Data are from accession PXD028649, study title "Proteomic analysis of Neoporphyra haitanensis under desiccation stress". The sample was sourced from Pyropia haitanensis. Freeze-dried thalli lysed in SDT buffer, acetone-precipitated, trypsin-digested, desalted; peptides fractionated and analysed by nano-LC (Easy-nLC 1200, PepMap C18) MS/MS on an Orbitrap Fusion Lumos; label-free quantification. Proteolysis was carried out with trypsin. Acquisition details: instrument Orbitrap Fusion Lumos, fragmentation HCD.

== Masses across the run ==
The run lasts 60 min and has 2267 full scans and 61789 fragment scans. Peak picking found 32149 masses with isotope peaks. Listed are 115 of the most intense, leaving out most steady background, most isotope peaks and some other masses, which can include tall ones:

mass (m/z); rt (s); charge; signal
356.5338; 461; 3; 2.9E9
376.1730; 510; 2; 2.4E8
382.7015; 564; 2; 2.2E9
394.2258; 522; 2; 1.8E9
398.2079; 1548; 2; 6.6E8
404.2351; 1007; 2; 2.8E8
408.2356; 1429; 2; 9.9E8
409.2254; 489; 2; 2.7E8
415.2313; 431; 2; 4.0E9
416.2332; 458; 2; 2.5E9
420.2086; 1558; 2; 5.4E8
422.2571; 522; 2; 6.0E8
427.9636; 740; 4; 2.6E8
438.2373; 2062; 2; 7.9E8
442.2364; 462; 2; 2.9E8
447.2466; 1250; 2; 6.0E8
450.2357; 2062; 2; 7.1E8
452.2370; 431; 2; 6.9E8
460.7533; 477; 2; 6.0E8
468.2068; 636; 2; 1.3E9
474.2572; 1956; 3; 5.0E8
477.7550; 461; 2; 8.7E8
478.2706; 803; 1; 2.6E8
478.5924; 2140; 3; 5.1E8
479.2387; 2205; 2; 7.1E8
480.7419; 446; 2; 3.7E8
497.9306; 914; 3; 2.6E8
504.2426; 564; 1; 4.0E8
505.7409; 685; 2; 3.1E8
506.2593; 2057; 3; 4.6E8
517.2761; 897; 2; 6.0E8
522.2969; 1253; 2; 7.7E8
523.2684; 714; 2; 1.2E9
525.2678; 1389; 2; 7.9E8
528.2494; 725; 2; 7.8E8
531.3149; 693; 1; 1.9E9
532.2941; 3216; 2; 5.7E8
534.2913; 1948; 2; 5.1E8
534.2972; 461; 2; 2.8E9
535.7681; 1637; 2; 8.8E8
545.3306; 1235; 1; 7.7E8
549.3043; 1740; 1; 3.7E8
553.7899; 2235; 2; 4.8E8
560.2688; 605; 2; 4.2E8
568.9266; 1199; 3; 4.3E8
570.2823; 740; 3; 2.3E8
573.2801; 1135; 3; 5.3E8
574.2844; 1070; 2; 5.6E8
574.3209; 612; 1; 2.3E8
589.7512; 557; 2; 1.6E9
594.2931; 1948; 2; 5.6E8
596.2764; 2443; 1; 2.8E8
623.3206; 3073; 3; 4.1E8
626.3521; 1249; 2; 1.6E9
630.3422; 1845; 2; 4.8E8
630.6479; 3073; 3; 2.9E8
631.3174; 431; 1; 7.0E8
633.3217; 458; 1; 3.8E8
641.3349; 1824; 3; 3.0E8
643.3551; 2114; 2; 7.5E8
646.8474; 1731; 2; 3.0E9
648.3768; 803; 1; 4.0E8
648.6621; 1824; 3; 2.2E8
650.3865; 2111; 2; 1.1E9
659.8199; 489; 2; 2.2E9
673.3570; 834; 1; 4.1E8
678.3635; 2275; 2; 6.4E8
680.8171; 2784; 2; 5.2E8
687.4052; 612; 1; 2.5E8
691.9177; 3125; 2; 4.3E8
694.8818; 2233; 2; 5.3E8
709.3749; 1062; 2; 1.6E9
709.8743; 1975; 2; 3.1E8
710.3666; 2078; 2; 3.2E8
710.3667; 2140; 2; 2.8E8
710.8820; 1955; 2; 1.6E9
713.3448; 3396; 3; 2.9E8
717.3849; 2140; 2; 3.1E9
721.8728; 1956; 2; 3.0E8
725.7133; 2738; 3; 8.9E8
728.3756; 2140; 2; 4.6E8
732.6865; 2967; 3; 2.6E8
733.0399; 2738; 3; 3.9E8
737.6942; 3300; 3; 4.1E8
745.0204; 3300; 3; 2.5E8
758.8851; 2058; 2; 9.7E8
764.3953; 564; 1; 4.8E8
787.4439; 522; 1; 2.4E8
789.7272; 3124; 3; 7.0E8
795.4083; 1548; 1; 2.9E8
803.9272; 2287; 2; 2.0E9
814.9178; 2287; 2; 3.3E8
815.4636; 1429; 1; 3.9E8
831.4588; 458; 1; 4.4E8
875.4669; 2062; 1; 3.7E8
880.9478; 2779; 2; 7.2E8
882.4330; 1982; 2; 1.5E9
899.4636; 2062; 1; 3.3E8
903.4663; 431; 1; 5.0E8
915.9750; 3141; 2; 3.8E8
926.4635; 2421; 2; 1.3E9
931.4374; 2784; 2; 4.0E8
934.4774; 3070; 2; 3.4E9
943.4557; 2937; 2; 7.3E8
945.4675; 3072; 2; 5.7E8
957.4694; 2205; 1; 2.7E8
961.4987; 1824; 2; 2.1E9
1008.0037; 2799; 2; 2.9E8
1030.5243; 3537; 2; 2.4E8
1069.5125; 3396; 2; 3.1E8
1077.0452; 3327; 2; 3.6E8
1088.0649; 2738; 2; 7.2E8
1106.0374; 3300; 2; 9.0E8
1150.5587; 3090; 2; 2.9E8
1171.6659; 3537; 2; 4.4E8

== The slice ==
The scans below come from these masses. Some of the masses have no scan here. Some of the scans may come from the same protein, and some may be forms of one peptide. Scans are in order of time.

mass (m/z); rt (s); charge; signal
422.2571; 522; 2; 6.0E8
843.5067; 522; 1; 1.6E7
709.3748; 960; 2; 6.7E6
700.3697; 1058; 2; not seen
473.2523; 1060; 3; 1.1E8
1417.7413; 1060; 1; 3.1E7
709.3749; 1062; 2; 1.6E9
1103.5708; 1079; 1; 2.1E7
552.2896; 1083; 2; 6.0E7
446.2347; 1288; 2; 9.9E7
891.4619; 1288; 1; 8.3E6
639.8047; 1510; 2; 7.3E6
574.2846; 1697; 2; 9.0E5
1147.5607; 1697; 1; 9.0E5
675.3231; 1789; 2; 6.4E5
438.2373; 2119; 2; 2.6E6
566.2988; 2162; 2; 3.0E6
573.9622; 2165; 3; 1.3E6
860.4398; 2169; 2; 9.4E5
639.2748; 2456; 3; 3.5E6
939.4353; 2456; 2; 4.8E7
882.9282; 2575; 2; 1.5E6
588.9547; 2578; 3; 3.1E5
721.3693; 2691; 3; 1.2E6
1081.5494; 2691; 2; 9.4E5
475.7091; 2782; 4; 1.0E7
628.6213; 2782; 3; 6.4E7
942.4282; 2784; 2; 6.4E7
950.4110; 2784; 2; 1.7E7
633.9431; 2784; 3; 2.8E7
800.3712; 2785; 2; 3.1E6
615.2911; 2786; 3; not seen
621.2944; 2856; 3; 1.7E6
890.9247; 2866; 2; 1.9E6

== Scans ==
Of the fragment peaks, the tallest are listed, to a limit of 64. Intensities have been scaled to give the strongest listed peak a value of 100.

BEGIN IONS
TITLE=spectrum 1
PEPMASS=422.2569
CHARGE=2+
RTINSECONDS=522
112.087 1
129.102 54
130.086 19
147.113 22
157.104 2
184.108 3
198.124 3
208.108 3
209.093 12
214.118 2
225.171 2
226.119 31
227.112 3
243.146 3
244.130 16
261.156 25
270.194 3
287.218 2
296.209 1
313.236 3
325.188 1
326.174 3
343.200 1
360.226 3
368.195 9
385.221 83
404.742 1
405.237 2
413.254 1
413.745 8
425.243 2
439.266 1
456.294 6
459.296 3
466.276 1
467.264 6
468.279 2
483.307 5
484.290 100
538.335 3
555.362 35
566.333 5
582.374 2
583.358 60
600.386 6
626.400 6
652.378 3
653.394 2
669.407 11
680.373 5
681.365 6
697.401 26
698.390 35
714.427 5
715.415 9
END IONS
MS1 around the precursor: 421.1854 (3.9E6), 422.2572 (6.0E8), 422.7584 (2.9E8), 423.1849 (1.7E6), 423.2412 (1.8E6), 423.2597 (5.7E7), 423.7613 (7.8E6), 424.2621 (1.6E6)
Peak identities: 147.11: y1 | 261.16: y2 | 360.23: y3 | 459.30: y4 | 270.19: b2 | 385.22: b3 | 484.29: b4 | 583.36: b5 | 697.40: b6 | 129.10: y1-H2O | 130.09: y1-NH3 | 243.15: y2-H2O | 244.13: y2-NH3 | 343.20: y3-NH3 | 368.20: b3-NH3 | 466.28: b4-H2O | 467.26: b4-NH3 | 566.33: b5-NH3 | 680.37: b6-NH3 | 456.29: a4 | 555.36: a5 | 669.41: a6 | 413.25: precursor-H2O^2 | 413.75: precursor-NH3^2 | 214.12: internal VN | 112.09: imm R-NH3
Proposed sequence: RLDVVNK
Confidence: high
Source protein: C-phycocyanin beta chain (cpcB, Q1XDB0, Pyropia yezoensis)

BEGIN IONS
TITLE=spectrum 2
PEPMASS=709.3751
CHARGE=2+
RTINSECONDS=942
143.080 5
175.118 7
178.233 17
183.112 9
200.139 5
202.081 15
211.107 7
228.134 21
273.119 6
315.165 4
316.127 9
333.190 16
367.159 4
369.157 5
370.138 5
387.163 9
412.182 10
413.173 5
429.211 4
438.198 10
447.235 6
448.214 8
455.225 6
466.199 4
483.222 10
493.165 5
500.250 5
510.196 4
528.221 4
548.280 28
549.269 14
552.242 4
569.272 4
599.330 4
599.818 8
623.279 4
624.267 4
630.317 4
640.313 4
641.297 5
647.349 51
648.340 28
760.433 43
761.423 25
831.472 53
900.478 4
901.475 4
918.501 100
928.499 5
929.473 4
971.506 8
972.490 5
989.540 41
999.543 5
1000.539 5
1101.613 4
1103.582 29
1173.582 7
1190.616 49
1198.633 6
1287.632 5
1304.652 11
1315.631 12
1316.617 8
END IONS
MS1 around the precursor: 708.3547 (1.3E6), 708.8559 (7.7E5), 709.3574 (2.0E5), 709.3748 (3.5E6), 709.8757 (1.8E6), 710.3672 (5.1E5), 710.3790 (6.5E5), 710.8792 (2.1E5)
Peak identities: 175.12: y1 | 333.19: y3 | 447.24: y4 | 548.28: y5 | 647.35: y6 | 760.43: y7 | 831.47: y8 | 918.50: y9 | 989.54: y10 | 1103.58: y11 | 1190.62: y12 | 1304.65: y13 | 228.13: b2 | 315.17: b3 | 429.21: b4 | 500.25: b5 | 971.51: b10 | 630.32: y6-NH3 | 901.48: y9-NH3 | 1173.58: y12-NH3 | 1287.63: y13-NH3 | 211.11: b2-NH3 | 412.18: b4-NH3 | 483.22: b5-NH3 | 569.27: b6-H2O | 640.31: b7-H2O | 641.30: b7-NH3 | 200.14: a2 | 202.08: internal NS | 273.12: internal SNA | 316.13: internal NSN | 387.16: internal NSNA
Proposed sequence: INSNASAIVTNSAR
Confidence: high
Source protein: C-phycocyanin beta chain (cpcB, Q1XDB0, Pyropia yezoensis)

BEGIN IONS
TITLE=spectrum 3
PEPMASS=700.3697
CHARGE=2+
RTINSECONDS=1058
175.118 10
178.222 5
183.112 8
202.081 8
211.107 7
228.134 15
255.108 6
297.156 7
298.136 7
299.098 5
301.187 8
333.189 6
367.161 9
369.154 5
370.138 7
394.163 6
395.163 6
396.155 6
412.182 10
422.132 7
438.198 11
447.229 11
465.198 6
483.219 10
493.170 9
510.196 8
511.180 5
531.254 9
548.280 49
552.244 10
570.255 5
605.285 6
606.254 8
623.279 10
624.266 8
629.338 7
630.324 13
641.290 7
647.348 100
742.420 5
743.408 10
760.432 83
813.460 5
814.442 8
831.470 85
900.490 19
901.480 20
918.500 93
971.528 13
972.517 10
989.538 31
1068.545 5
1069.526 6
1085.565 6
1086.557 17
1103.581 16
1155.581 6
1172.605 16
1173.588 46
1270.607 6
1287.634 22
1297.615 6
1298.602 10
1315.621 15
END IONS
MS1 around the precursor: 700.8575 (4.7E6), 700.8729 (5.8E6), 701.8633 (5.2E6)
Relative to scan 2, the neutral mass is about 18.01 Da lighter. Recurring here: that scan's y4, y5, y6, y7, y8, y9, y10 and y11. Moved by the same mass: scan 2's b3 to 297.16, y12 to 1172.61.
Peak identities: 175.12: y1 | 333.19: y3 | 447.23: y4 | 548.28: y5 | 647.35: y6 | 760.43: y7 | 831.47: y8 | 918.50: y9 | 989.54: y10 | 1103.58: y11 | 1172.61: y12 | 228.13: b2 | 297.16: b3 | 531.25: y5-NH3 | 629.34: y6-H2O | 630.32: y6-NH3 | 742.42: y7-H2O | 743.41: y7-NH3 | 813.46: y8-H2O | 814.44: y8-NH3 | 900.49: y9-H2O | 901.48: y9-NH3 | 971.53: y10-H2O | 972.52: y10-NH3 | 1085.57: y11-H2O | 1086.56: y11-NH3 | 1155.58: y12-NH3 | 211.11: b2-NH3 | 552.24: b6-NH3 | 623.28: b7-NH3 | 202.08: internal NS | 255.11: internal S[Dehydrated]NA | 369.15: internal NS[Dehydrated]NA
Proposed sequence: INS[Dehydrated]NASAIVTNSAR
Confidence: fairly high
Close rivals: INSNAS[Dehydrated]AIVTNSAR (very low)
The site of the modification is ambiguous.
Source protein: C-phycocyanin beta chain (cpcB, Q1XDB0, Pyropia yezoensis)

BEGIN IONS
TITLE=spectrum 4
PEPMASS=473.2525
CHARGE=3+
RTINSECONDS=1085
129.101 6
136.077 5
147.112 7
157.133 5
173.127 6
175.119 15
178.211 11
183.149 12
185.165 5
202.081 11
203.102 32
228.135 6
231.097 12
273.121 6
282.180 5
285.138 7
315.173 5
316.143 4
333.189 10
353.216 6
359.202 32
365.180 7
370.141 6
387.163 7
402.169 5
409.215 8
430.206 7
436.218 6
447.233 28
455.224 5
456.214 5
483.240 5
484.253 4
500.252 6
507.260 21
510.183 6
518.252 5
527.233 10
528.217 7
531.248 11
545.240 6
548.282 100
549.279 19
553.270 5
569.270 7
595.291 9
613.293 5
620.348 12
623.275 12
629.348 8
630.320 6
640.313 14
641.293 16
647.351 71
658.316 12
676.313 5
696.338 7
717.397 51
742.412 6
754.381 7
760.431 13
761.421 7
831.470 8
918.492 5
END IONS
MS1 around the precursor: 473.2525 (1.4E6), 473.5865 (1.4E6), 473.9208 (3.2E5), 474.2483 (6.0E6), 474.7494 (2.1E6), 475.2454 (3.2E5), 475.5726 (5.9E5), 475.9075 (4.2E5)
The same neutral mass as scan 2, at another charge, but 2 min later. Shared peaks include scan 2's y1, y3, y4, y5, y6, y7, y8 and y9.
Peak identities: 175.12: y1 | 333.19: y3 | 447.23: y4 | 548.28: y5 | 647.35: y6 | 760.43: y7 | 831.47: y8 | 918.49: y9 | 228.14: b2 | 500.25: b5 | 658.32: b7 | 315.17: y3-H2O | 430.21: y4-NH3 | 531.25: y5-NH3 | 629.35: y6-H2O | 630.32: y6-NH3 | 742.41: y7-H2O | 569.27: b6-H2O | 640.31: b7-H2O | 641.29: b7-NH3 | 754.38: b8-NH3 | 202.08: internal NS | 273.12: internal SNA | 387.16: internal NSNA
Proposed sequence: INSNASAIVTNSAR
Confidence: high
Source protein: C-phycocyanin beta chain (cpcB, Q1XDB0, Pyropia yezoensis)

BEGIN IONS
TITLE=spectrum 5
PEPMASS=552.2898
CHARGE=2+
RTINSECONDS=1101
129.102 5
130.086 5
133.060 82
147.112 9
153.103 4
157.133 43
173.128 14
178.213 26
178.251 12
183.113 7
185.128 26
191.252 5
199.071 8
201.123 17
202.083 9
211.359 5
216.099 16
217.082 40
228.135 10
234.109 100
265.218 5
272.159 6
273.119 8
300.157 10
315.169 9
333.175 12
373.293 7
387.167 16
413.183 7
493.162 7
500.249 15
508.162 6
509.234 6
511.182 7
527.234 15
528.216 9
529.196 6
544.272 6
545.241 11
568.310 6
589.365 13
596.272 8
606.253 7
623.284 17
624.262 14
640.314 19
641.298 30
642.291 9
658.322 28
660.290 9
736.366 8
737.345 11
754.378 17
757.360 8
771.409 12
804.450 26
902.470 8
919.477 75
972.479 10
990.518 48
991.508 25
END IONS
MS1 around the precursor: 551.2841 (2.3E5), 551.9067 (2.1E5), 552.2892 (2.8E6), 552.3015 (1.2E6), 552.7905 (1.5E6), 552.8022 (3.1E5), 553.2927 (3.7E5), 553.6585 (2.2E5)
Relative to scan 2, this peptide measures about 314.17 Da lighter. Recurring here: scan 2's b2, b3 and b5. Shifted by that mass: that scan's y4 to 133.06 (y1 here), y5 to 234.11 (y2 here), y6 to 333.18 (y3 here).
Peak identities: 133.06: y1 | 234.11: y2 | 333.18: y3 | 228.14: b2 | 315.17: b3 | 500.25: b5 | 658.32: b7 | 771.41: b8 | 216.10: y2-H2O | 217.08: y2-NH3 | 972.48: y10-H2O | 640.31: b7-H2O | 641.30: b7-NH3 | 754.38: b8-NH3 | 273.12: internal SNA
Proposed sequence: INSNASAIVTN
Confidence: high
Source protein: C-phycocyanin beta chain (cpcB, Q1XDB0, Pyropia yezoensis)

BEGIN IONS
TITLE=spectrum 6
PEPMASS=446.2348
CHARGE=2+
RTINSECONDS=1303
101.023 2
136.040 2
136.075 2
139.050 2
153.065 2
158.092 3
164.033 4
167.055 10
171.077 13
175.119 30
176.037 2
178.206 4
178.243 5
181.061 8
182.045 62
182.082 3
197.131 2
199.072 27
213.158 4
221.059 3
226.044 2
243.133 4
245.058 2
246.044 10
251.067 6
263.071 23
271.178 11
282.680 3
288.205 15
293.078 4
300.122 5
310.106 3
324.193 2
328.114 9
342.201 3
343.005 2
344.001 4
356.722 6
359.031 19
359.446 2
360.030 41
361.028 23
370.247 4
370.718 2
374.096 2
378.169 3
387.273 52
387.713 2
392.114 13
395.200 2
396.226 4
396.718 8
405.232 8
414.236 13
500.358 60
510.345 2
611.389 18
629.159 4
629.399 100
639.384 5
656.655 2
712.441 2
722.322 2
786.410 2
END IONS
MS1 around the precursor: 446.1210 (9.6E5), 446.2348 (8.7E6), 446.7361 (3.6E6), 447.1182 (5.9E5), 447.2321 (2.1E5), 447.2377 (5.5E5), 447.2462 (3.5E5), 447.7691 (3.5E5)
Peak identities: 175.12: y1 | 288.21: y2 | 387.27: y3 | 500.36: y4 | 629.40: y5 | 263.07: b2 | 392.11: b3 | 158.09: y1-NH3 | 271.18: y2-NH3 | 370.25: y3-NH3 | 611.39: y5-H2O | 712.44: y6-CH4SO | 199.07: b2-CH4SO | 245.06: b2-H2O | 328.11: b3-CH4SO | 414.24: precursor-CH4SO^2 | 243.13: internal EI | 324.19: internal EIV-H2O | 342.20: internal EIV
Proposed sequence: DM[Oxidation]EIVLR
Confidence: high
Source protein: C-phycocyanin beta chain (cpcB, Q1XDB0, Pyropia yezoensis)

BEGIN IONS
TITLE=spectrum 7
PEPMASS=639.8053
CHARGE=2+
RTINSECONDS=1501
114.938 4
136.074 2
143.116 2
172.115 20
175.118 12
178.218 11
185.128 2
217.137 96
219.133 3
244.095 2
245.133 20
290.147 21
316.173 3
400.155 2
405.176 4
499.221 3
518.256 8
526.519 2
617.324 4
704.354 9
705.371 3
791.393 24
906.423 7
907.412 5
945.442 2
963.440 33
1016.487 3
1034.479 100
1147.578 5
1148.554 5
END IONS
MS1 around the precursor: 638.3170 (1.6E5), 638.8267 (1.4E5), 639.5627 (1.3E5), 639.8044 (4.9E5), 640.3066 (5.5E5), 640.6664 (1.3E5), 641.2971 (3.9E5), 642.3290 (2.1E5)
Peak identities: 175.12: y1 | 290.15: y2 | 405.18: y3 | 518.26: y4 | 617.32: y5 | 704.35: y6 | 791.39: y7 | 906.42: y8 | 963.44: y9 | 1034.48: y10 | 1147.58: y11 | 245.13: b2 | 316.17: b3 | 945.44: y9-H2O | 217.14: a2 | 185.13: internal IA | 244.10: internal AGD
Proposed sequence: MIAGDSSVLDDR
Confidence: high
Source protein: C-phycocyanin beta chain (cpcB, Q1XDB0, Pyropia yezoensis)

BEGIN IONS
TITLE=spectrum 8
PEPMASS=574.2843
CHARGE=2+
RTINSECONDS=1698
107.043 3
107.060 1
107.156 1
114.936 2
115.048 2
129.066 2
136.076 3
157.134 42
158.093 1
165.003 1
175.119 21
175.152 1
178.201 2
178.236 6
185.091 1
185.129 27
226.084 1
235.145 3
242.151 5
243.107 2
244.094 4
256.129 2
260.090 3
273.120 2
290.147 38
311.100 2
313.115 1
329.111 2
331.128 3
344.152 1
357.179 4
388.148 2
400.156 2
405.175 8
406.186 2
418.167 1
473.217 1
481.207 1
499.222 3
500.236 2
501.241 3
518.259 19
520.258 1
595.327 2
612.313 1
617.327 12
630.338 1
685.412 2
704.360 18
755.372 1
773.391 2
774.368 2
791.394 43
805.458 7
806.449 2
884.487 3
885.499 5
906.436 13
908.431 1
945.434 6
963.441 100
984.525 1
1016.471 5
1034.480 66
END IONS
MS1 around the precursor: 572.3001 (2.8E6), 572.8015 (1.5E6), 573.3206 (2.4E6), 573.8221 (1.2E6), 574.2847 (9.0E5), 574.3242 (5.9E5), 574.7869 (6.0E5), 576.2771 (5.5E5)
Relative to scan 7, this peptide measures about 131.04 Da lighter. The peaks in common include scan 7's y2, y3, y4, y5, y6, y7, y9 and y10. Moved by the same mass: scan 7's b3 to 185.13 (b2 here).
Peak identities: 175.12: y1 | 290.15: y2 | 405.18: y3 | 518.26: y4 | 617.33: y5 | 704.36: y6 | 791.39: y7 | 963.44: y9 | 1034.48: y10 | 185.13: b2 | 242.15: b3 | 357.18: b4 | 158.09: y1-NH3 | 273.12: y2-NH3 | 388.15: y3-NH3 | 774.37: y7-NH3 | 945.43: y9-H2O | 473.22: y9-H2O^2 | 1016.47: y10-H2O | 157.13: a2 | 129.07: internal AG | 244.09: internal AGD | 260.09: internal GDS | 331.13: internal AGDS
Proposed sequence: IAGDSSVLDDR
Confidence: high
Source protein: C-phycocyanin beta chain (cpcB, Q1XDB0, Pyropia yezoensis)

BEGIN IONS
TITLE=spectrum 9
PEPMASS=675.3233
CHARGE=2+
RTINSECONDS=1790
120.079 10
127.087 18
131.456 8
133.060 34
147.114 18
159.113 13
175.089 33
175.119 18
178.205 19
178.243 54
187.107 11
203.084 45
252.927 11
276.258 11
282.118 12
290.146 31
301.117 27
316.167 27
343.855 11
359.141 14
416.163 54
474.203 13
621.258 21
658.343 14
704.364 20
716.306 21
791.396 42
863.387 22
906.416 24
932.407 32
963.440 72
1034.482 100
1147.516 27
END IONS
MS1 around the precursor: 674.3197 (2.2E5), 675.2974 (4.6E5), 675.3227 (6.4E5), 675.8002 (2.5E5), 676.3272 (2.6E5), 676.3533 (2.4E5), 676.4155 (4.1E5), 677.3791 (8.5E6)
Compared with scan 7, this peptide measures about 71.04 Da heavier. Recurring here: scan 7's y1, y2, y6, y7, y8, y9 and y10. Shifted by that mass: scan 7's b2 to 316.17 (b3 here).
Peak identities: 175.12: y1 | 290.15: y2 | 704.36: y6 | 791.40: y7 | 906.42: y8 | 963.44: y9 | 1034.48: y10 | 203.08: b2 | 316.17: b3 | 175.09: a2 | 159.11: internal SV-CO | 187.11: internal SV
Proposed sequence: AMIAGDSSVLDDR
Confidence: high
Source protein: C-phycocyanin beta chain (cpcB, Q1XDB0, Pyropia yezoensis)

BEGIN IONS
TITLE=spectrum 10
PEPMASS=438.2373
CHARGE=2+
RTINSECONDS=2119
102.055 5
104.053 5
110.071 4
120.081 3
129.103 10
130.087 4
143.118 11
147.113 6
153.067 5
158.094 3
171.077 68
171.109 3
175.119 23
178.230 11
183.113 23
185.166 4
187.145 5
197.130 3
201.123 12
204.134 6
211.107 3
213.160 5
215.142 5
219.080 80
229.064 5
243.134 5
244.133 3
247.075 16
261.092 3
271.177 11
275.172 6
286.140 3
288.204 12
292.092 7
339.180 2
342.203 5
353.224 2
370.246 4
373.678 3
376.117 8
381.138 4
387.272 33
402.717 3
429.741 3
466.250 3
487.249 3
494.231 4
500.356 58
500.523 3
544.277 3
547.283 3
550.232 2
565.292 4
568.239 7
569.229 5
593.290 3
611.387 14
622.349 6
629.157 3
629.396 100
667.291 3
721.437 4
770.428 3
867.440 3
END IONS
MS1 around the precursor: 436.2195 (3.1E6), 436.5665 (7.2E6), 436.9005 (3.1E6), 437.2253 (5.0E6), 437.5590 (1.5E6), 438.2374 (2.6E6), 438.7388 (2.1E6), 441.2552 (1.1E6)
Against scan 6, the neutral mass is about 16.00 Da lighter. The peaks in common include scan 6's y1, y2, y3, y4 and y5. Shifted by that mass: scan 6's b2 to 247.08, b3 to 376.12.
Peak identities: 175.12: y1 | 288.20: y2 | 387.27: y3 | 500.36: y4 | 629.40: y5 | 247.08: b2 | 376.12: b3 | 158.09: y1-NH3 | 271.18: y2-NH3 | 370.25: y3-NH3 | 611.39: y5-H2O | 229.06: b2-H2O | 219.08: a2 | 185.17: internal IV-CO | 213.16: internal IV | 215.14: internal EI-CO | 243.13: internal EI | 261.09: internal ME | 342.20: internal EIV | 102.06: imm E | 104.05: imm M
Proposed sequence: DMEIVLR
Confidence: high
Source protein: C-phycocyanin beta chain (cpcB, Q1XDB0, Pyropia yezoensis)

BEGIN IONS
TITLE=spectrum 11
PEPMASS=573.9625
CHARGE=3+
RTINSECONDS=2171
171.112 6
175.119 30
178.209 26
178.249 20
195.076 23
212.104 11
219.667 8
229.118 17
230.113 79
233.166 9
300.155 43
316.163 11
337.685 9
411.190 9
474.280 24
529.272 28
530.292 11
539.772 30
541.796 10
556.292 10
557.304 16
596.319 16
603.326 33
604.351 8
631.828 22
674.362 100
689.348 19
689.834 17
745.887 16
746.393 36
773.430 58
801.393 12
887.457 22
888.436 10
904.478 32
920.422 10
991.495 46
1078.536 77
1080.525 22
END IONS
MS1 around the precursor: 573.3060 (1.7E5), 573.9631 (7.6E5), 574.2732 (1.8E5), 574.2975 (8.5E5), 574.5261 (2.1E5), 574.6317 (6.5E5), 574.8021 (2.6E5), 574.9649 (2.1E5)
Peak identities: 175.12: y1 | 474.28: y4 | 603.33: y5 | 674.36: y6 | 337.69: y6^2 | 773.43: y7 | 904.48: y8 | 991.50: y9 | 1078.54: y10 | 539.77: y10^2 | 596.32: y11^2 | 631.83: y12^2 | 689.35: y13^2 | 745.89: y14^2 | 230.11: b2 | 529.27: b5 | 887.46: y8-NH3 | 801.39: y15-NH3^2 | 212.10: b2-H2O | 171.11: internal VA | 229.12: internal LD | 300.16: internal LDA
Proposed sequence: TQLDALSSMVAEGNKR
Confidence: high
Source protein: C-phycocyanin beta chain (cpcB, Q1XDB0, Pyropia yezoensis)

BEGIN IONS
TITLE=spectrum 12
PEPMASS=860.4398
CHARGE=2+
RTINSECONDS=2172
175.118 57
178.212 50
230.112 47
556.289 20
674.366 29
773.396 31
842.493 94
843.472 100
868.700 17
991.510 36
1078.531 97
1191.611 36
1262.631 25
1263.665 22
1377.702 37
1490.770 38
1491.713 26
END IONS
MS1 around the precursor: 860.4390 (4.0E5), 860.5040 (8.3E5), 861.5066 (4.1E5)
Same neutral mass as scan 11, at another charge and at about the same time. Recurring here: that scan's b2, y1, y6, y9 and y10.
Peak identities: 175.12: y1 | 674.37: y6 | 991.51: y9 | 1078.53: y10 | 1191.61: y11 | 1262.63: y12 | 1377.70: y13 | 1490.77: y14 | 230.11: b2 | 773.40: b15^2
Proposed sequence: TQLDALSSMVAEGNKR
Confidence: high
Source protein: C-phycocyanin beta chain (cpcB, Q1XDB0, Pyropia yezoensis)

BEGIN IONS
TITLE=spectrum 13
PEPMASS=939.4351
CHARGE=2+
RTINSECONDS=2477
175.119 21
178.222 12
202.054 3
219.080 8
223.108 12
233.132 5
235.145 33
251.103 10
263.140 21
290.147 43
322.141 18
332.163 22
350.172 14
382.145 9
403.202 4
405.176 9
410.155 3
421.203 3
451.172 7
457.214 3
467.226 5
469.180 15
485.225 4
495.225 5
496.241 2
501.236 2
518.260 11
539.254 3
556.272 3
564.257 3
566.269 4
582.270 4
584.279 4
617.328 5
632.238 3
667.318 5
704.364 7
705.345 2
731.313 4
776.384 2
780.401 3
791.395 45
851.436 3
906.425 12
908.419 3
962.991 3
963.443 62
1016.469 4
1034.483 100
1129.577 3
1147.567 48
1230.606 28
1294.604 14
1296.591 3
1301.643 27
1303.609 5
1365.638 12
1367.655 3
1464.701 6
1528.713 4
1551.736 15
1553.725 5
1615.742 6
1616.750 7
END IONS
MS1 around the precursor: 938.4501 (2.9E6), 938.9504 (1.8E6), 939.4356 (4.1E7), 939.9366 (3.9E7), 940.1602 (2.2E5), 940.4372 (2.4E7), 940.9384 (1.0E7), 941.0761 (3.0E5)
Compared with scan 9, this peptide measures about 528.22 Da heavier. The peaks in common include that scan's y1, y2, y6, y7, y8, y9 and y10. Shifted by that mass: that scan's b2 to 731.31 (b6 here).
Peak identities: 175.12: y1 | 290.15: y2 | 405.18: y3 | 518.26: y4 | 617.33: y5 | 704.36: y6 | 791.40: y7 | 906.43: y8 | 963.44: y9 | 1034.48: y10 | 1147.57: y11 | 1294.60: y12 | 1365.64: y13 | 1528.71: y14 | 1615.74: y15 | 263.14: b2 | 350.17: b3 | 584.28: b5 | 731.31: b6 | 501.24: y4-NH3 | 1016.47: y10-H2O | 1230.61: y12-CH4SO | 1301.64: y13-CH4SO | 1464.70: y14-CH4SO | 1551.74: y15-CH4SO | 332.16: b3-H2O | 495.23: b4-H2O | 566.27: b5-H2O | 667.32: b6-CH4SO | 780.40: b7-CH4SO | 851.44: b8-CH4SO | 235.15: a2 | 219.08: internal AM[Oxidation] | 223.11: internal SY-CO | 251.10: internal SY | 322.14: internal SYA | 382.15: internal YAM[Oxidation] | 403.20: internal AM[Oxidation]IA | 469.18: internal SYAM[Oxidation] | 1616.75: y15 M+1
Proposed sequence: YVSYAM[Oxidation]IAGDSSVLDDR
Confidence: high
Source protein: C-phycocyanin beta chain (cpcB, Q1XDB0, Pyropia yezoensis)

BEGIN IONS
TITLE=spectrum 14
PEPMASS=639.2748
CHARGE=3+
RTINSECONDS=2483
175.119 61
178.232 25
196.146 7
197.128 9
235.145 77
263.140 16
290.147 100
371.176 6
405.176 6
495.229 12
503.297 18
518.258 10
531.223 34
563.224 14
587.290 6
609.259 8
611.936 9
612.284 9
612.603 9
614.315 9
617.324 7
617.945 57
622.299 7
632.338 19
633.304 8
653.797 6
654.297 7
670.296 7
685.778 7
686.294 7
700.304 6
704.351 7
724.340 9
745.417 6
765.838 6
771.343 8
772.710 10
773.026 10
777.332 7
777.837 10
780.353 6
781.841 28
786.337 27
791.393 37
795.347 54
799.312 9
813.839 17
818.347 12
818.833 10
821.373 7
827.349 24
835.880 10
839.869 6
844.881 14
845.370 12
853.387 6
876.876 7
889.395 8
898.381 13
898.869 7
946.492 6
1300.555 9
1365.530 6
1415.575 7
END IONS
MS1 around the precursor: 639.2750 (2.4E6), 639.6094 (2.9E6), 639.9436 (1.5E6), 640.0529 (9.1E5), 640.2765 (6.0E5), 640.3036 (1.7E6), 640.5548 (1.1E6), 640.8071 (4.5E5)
Relative to scan 13, the neutral mass is about 37.95 Da heavier. Recurring here: scan 13's b2, y1, y2, y3, y4, y5, y6 and y7.
Peak identities: 175.12: y1 | 290.15: y2 | 405.18: y3 | 518.26: y4 | 617.32: y5 | 704.35: y6 | 791.39: y7 | 827.35: y15^2 | 876.88: y16^2 | 263.14: b2 | 795.35: y15-CH4SO^2 | 818.35: y15-H2O^2 | 818.83: y15-NH3^2 | 844.88: y16-CH4SO^2 | 495.23: b4-H2O | 235.15: a2 | 617.95: precursor-CH4SO^3
Proposed sequence: YVSYAM[Oxidation]IAGDSSVLDDR with a calcium ion in place of two protons (+37.947 Da) (unlocalised)
Confidence: fairly high
Source protein: C-phycocyanin beta chain (cpcB, Q1XDB0, Pyropia yezoensis)

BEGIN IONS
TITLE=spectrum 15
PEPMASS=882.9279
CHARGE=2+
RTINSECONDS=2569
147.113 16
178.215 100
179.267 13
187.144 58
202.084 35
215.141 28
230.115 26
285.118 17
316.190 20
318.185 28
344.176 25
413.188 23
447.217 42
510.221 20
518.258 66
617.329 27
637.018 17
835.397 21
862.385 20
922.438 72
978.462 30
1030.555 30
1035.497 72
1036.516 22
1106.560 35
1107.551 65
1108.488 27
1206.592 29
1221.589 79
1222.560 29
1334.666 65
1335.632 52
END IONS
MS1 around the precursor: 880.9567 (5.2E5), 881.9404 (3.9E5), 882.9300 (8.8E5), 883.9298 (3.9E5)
Peak identities: 147.11: y1 | 447.22: y4 | 518.26: y5 | 617.33: y6 | 835.40: y8 | 922.44: y9 | 1035.50: y10 | 1106.56: y11 | 1221.59: y12 | 1334.67: y13 | 202.08: b2 | 285.12: b3-H2O | 230.12: internal TQ
Proposed sequence: SNTQLDALSSMVAEGNK
Confidence: high
Source protein: C-phycocyanin beta chain (cpcB, Q1XDB0, Pyropia yezoensis)

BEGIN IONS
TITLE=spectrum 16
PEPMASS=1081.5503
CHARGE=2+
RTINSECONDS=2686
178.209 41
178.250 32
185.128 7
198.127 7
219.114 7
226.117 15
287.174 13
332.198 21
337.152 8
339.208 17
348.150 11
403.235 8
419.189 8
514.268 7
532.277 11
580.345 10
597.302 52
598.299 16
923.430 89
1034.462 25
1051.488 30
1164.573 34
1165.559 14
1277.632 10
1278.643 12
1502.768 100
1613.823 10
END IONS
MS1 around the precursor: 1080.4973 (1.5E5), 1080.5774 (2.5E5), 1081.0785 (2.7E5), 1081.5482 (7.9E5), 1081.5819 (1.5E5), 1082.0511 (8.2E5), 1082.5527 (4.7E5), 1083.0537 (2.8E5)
Peak identities: 597.30: y5 | 923.43: y9 | 1051.49: y10 | 1164.57: y11 | 1277.63: y12 | 1502.77: y14 | 185.13: b2 | 332.20: b3 | 403.24: b4 | 532.28: b5 | 1034.46: y10-NH3 | 1613.82: y15-NH3 | 514.27: b5-H2O | 198.13: internal QP-CO | 219.11: internal FA | 226.12: internal QP | 580.35: internal PQLIQ | 1278.64: y12 M+1
Proposed sequence: ALFAEQPQLIQPGGN[Deamidated]AYTSR
Confidence: high
Source protein: C-phycocyanin beta chain (cpcB, Q1XDB0, Pyropia yezoensis)

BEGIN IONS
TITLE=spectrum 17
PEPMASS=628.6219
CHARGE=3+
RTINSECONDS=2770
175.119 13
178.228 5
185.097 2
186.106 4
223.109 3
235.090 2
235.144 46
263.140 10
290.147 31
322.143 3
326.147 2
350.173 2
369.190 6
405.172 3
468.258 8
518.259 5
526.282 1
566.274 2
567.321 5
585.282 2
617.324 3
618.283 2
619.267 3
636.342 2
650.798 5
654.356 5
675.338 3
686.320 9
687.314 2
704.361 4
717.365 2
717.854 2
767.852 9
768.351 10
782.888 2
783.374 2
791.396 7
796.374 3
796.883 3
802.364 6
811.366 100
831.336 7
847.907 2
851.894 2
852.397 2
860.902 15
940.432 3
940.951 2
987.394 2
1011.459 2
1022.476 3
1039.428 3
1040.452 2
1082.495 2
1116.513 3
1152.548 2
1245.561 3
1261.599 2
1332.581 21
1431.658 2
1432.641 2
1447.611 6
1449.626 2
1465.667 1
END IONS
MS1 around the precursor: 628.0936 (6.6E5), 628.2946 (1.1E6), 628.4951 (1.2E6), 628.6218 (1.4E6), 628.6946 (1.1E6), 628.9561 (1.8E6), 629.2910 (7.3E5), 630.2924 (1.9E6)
Relative to scan 13, this peptide measures about 5.99 Da heavier. The peaks in common include scan 13's b3, y1, y2, y3, y4, y5, y6 and y7.
Peak identities: 175.12: y1 | 290.15: y2 | 405.17: y3 | 518.26: y4 | 617.32: y5 | 704.36: y6 | 791.40: y7 | 585.28: y11^2 | 650.80: y12^2 | 686.32: y13^2 | 767.85: y14^2 | 811.37: y15^2 | 860.90: y16^2 | 263.14: b2 | 350.17: b3 | 1039.43: y10-NH3 | 802.36: y15-H2O^2 | 851.89: y16-H2O^2 | 852.40: y16-NH3^2 | 566.27: b5-H2O | 235.14: a2 | 322.14: internal SYA | 768.35: y14^2 M+1
Proposed sequence: YVSYAMIAGDSSVLDDR and a sodium ion in place of a proton (+21.982 Da), position not fixed by the fragments
Confidence: fairly high
Source protein: C-phycocyanin beta chain (cpcB, Q1XDB0, Pyropia yezoensis)

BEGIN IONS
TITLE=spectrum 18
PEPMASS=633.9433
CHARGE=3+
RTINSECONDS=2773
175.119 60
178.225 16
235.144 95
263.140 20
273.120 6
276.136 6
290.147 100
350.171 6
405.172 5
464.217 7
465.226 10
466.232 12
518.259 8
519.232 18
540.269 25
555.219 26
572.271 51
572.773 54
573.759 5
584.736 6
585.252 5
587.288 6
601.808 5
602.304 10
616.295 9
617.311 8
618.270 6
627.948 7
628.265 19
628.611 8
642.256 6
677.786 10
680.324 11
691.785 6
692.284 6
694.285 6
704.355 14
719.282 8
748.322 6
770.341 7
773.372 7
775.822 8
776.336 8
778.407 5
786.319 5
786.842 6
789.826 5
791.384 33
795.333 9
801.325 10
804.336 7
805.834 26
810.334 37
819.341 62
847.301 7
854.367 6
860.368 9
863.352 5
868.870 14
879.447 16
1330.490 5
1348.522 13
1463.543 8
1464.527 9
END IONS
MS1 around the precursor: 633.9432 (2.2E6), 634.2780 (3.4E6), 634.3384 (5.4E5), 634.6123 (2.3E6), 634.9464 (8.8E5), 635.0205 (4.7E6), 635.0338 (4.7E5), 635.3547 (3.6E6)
Compared with scan 14, the neutral mass is about 15.99 Da lighter. Recurring here: scan 14's b2, y1, y2, y3, y4, y6 and y7. Moved by the same mass, divided by the ion's charge: scan 14's y15^2 to 819.34, y16^2 to 868.87.
Peak identities: 175.12: y1 | 290.15: y2 | 405.17: y3 | 518.26: y4 | 704.36: y6 | 791.38: y7 | 694.29: y13^2 | 775.82: y14^2 | 819.34: y15^2 | 868.87: y16^2 | 263.14: b2 | 350.17: b3 | 273.12: y2-NH3 | 773.37: y7-H2O | 584.74: y11-NH3^2 | 810.33: y15-H2O^2 | 860.37: y16-NH3^2 | 235.14: a2 | 627.95: precursor-H2O^3 | 628.27: precursor-NH3^3
Proposed sequence: YVSYAMIAGDSSVLDDR with a calcium ion in place of two protons (+37.947 Da); the site is not settled
Confidence: fairly high
Source protein: C-phycocyanin beta chain (cpcB, Q1XDB0, Pyropia yezoensis)

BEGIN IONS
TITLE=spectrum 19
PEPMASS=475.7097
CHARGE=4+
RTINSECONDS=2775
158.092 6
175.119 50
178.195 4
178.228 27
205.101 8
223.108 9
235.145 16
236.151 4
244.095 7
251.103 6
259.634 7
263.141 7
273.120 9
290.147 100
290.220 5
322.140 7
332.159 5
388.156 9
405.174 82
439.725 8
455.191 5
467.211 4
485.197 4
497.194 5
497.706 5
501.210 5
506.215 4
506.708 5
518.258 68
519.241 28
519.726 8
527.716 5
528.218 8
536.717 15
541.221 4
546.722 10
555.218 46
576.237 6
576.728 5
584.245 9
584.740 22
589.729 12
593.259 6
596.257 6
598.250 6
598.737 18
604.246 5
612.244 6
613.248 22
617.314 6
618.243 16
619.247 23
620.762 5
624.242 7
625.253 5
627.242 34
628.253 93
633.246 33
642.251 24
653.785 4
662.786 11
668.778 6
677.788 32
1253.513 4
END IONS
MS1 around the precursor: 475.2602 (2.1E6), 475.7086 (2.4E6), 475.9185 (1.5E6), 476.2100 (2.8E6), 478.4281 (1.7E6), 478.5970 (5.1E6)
The same neutral mass as scan 18, at another charge and at about the same time. A modification may sit on another residue here, which would move the fragments between the two sites. Shared peaks include that scan's b2, y1, y2, y3 and y4.
Peak identities: 175.12: y1 | 290.15: y2 | 405.17: y3 | 518.26: y4 | 259.63: y4^2 | 617.31: y5 | 501.21: y9^2 | 536.72: y10^2 | 593.26: y11^2 | 263.14: b2 | 158.09: y1-NH3 | 273.12: y2-NH3 | 527.72: y10-H2O^2 | 584.25: y11-H2O^2 | 584.74: y11-NH3^2 | 332.16: b3-H2O | 235.15: a2 | 223.11: internal SY-CO | 251.10: internal SY | 322.14: internal SYA
Proposed sequence: YVSYAMIAGDSSVLDDR and a potassium ion in place of a proton (+37.956 Da), position not fixed by the fragments
Confidence: fairly high
Source protein: C-phycocyanin beta chain (cpcB, Q1XDB0, Pyropia yezoensis)

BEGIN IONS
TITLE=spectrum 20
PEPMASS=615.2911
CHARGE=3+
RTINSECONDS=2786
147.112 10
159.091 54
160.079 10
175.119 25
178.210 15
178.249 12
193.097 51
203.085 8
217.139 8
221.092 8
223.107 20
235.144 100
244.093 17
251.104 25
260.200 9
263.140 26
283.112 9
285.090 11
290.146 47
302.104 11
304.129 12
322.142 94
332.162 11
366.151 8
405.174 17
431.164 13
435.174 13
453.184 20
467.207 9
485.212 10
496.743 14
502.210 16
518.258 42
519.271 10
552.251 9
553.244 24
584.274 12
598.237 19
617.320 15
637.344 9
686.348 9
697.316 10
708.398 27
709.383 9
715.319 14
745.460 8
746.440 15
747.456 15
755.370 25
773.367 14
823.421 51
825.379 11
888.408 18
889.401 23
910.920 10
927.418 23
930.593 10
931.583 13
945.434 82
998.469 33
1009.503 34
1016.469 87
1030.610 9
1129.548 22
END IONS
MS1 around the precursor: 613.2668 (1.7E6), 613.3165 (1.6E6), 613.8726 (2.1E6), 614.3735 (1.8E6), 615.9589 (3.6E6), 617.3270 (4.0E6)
Compared with scan 13, this peptide measures about 34.00 Da lighter. Shared peaks include that scan's b2, b5, y1, y2, y3, y4 and y5.
Peak identities: 175.12: y1 | 290.15: y2 | 405.17: y3 | 518.26: y4 | 617.32: y5 | 686.35: y6 | 888.41: y8 | 945.43: y9 | 1016.47: y10 | 1129.55: y11 | 263.14: b2 | 584.27: b5 | 715.32: b6 | 755.37: y7-H2O | 927.42: y9-H2O | 998.47: y10-H2O | 332.16: b3-H2O | 235.14: a2 | 203.09: internal AM | 223.11: internal SY-CO | 244.09: internal AGD | 251.10: internal SY | 304.13: internal SYA-H2O | 322.14: internal SYA | 366.15: internal YAM | 453.18: internal SYAM
Proposed sequence: YVSYAMIAGDSS[Dehydrated]VLDDR
Confidence: medium
Close rivals: YVSYAMIAGDS[Dehydrated]SVLDDR (very low)
The site of the modification is ambiguous.
Source protein: C-phycocyanin beta chain (cpcB, Q1XDB0, Pyropia yezoensis)

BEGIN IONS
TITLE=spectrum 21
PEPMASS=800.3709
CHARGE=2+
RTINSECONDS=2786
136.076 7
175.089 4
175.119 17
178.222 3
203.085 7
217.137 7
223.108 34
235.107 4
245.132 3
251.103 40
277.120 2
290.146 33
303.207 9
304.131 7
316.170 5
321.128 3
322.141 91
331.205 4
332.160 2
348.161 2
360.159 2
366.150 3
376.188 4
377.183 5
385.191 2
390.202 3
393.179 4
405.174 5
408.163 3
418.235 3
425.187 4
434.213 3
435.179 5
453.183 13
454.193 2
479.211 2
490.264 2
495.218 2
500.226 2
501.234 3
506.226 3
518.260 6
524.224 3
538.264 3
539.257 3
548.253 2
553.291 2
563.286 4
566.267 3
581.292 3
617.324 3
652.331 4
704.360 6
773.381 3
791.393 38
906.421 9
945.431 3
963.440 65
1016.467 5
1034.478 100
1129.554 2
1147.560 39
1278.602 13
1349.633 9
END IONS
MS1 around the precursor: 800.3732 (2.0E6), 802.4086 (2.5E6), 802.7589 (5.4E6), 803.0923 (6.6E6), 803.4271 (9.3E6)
Compared with scan 9, this peptide measures about 250.10 Da heavier. Shared peaks include scan 9's y1, y2, y6, y7, y8, y9 and y10. Moved by the same mass: scan 9's b2 to 453.18 (b4 here), b3 to 566.27 (b5 here).
Peak identities: 175.12: y1 | 290.15: y2 | 405.17: y3 | 518.26: y4 | 617.32: y5 | 704.36: y6 | 791.39: y7 | 906.42: y8 | 963.44: y9 | 1034.48: y10 | 1147.56: y11 | 1278.60: y12 | 1349.63: y13 | 251.10: b2 | 322.14: b3 | 453.18: b4 | 566.27: b5 | 501.23: y4-NH3 | 773.38: y7-H2O | 945.43: y9-H2O | 1016.47: y10-H2O | 1129.55: y11-H2O | 304.13: b3-H2O | 548.25: b5-H2O | 223.11: a2 | 425.19: a4 | 175.09: internal AM-CO | 203.09: internal AM | 217.14: internal MI-CO | 235.11: internal YA | 245.13: internal MI | 316.17: internal AMI | 366.15: internal YAM | 136.08: imm Y
Proposed sequence: SYAMIAGDSSVLDDR
Confidence: high
Source protein: C-phycocyanin beta chain (cpcB, Q1XDB0, Pyropia yezoensis)

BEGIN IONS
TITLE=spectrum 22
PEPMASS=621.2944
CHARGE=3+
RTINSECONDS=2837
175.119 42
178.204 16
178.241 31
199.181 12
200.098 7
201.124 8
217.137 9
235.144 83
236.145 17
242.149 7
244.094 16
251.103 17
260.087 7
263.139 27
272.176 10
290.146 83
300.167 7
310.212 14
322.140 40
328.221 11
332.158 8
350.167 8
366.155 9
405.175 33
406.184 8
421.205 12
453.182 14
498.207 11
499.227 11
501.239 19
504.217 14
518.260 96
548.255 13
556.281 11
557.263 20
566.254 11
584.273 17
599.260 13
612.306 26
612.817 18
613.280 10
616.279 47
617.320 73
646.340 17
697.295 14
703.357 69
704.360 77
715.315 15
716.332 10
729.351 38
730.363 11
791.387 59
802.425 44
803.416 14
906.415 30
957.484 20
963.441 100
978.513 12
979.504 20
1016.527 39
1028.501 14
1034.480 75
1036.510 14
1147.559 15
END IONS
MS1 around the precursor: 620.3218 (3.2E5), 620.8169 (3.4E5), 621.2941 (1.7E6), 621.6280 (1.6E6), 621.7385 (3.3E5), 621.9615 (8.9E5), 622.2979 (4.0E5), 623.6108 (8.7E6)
Compared with scan 13, the neutral mass is about 15.99 Da lighter. Recurring here: scan 13's y4, y5, y6, y7, y8, y9, y10 and y11. Moved by the same mass: scan 13's b6 to 715.32.
Peak identities: 175.12: y1 | 290.15: y2 | 405.18: y3 | 518.26: y4 | 617.32: y5 | 704.36: y6 | 791.39: y7 | 906.42: y8 | 963.44: y9 | 1034.48: y10 | 1147.56: y11 | 263.14: b2 | 350.17: b3 | 584.27: b5 | 715.32: b6 | 501.24: y4-NH3 | 300.17: y5-H2O^2 | 332.16: b3-H2O | 566.25: b5-H2O | 697.30: b6-H2O | 235.14: a2 | 556.28: a5 | 242.15: internal IAG | 244.09: internal AGD | 251.10: internal SY | 260.09: internal GDS | 322.14: internal SYA | 453.18: internal SYAM | 236.15: a2 M+1
Proposed sequence: YVSYAMIAGDSSVLDDR
Confidence: high
Source protein: C-phycocyanin beta chain (cpcB, Q1XDB0, Pyropia yezoensis)

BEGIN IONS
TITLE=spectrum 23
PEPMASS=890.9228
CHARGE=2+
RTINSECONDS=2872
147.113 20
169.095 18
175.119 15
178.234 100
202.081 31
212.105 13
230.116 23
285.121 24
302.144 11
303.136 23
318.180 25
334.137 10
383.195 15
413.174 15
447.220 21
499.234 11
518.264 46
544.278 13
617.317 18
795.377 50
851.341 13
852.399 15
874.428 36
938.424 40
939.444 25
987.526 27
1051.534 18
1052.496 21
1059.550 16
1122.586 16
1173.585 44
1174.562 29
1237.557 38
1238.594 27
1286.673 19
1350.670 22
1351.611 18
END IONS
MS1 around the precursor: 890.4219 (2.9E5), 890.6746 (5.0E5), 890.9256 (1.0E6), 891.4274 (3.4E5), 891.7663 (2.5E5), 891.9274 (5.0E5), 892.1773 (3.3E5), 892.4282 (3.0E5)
Compared with scan 15, this peptide measures about 15.99 Da heavier. Shared peaks include that scan's b2, y1, y4, y5 and y6. Moved by the same mass: scan 15's y9 to 938.42, y12 to 1237.56, y13 to 1350.67.
Peak identities: 147.11: y1 | 318.18: y3 | 447.22: y4 | 518.26: y5 | 617.32: y6 | 938.42: y9 | 1237.56: y12 | 1350.67: y13 | 202.08: b2 | 544.28: b5 | 874.43: y9-CH4SO | 1173.59: y12-CH4SO | 285.12: b3-H2O | 413.17: b4-H2O
Proposed sequence: SNTQLDALSSM[Oxidation]VAEGNK
Confidence: high
Source protein: C-phycocyanin beta chain (cpcB, Q1XDB0, Pyropia yezoensis)

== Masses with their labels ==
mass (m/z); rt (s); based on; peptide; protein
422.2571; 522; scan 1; RLDVVNK; cpcB
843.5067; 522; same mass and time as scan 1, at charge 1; RLDVVNK; cpcB
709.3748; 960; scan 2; INSNASAIVTNSAR; cpcB
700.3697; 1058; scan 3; INS[Dehydrated]NASAIVTNSAR (site uncertain); cpcB
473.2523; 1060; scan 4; INSNASAIVTNSAR; cpcB
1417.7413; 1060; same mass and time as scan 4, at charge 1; INSNASAIVTNSAR; cpcB
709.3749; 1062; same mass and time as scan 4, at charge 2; INSNASAIVTNSAR; cpcB
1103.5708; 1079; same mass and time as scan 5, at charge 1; INSNASAIVTN; cpcB
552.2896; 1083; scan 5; INSNASAIVTN; cpcB
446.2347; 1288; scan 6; DM[Oxidation]EIVLR; cpcB
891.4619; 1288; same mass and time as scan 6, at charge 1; DM[Oxidation]EIVLR; cpcB
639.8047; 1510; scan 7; MIAGDSSVLDDR; cpcB
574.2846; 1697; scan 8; IAGDSSVLDDR; cpcB
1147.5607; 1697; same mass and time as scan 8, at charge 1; IAGDSSVLDDR; cpcB
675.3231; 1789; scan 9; AMIAGDSSVLDDR; cpcB
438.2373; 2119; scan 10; DMEIVLR; cpcB
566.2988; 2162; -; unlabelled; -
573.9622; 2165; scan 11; TQLDALSSMVAEGNKR; cpcB
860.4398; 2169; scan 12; TQLDALSSMVAEGNKR; cpcB
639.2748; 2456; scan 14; YVSYAM[Oxidation]IAGDSSVLDDR with a calcium ion in place of two protons (+37.947 Da) (unlocalised); cpcB
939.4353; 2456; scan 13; YVSYAM[Oxidation]IAGDSSVLDDR; cpcB
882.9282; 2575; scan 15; SNTQLDALSSMVAEGNK; cpcB
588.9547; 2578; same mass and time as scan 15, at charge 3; SNTQLDALSSMVAEGNK; cpcB
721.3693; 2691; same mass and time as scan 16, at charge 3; ALFAEQPQLIQPGGN[Deamidated]AYTSR; cpcB
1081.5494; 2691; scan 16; ALFAEQPQLIQPGGN[Deamidated]AYTSR; cpcB
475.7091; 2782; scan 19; YVSYAMIAGDSSVLDDR and a potassium ion in place of a proton (+37.956 Da), position not fixed by the fragments; cpcB
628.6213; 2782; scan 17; YVSYAMIAGDSSVLDDR + a sodium ion in place of a proton (+21.982 Da) (site open); cpcB
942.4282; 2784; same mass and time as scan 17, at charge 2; YVSYAMIAGDSSVLDDR with a sodium ion in place of a proton (+21.982 Da) (unlocalised); cpcB
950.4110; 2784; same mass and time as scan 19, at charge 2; YVSYAMIAGDSSVLDDR plus a potassium ion in place of a proton (+37.956 Da), site not determined; cpcB
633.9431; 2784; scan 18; YVSYAMIAGDSSVLDDR, carrying a calcium ion in place of two protons (+37.947 Da) at an undetermined site; cpcB
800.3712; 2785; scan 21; SYAMIAGDSSVLDDR; cpcB
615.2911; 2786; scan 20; YVSYAMIAGDSS[Dehydrated]VLDDR (site uncertain); cpcB
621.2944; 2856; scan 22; YVSYAMIAGDSSVLDDR; cpcB
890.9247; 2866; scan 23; SNTQLDALSSM[Oxidation]VAEGNK; cpcB

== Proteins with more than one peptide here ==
- Scans 1, 2, 3, 4, 5, 6, 7, 8, 9, 10, 11, 12, 13, 14, 15, 16, 17, 18, 19, 20, 21, 22 and 23: 12 peptides of C-phycocyanin beta chain (cpcB, Q1XDB0, Pyropia yezoensis). These scans cover residues 20-77 and 85-108 of its 172 residues.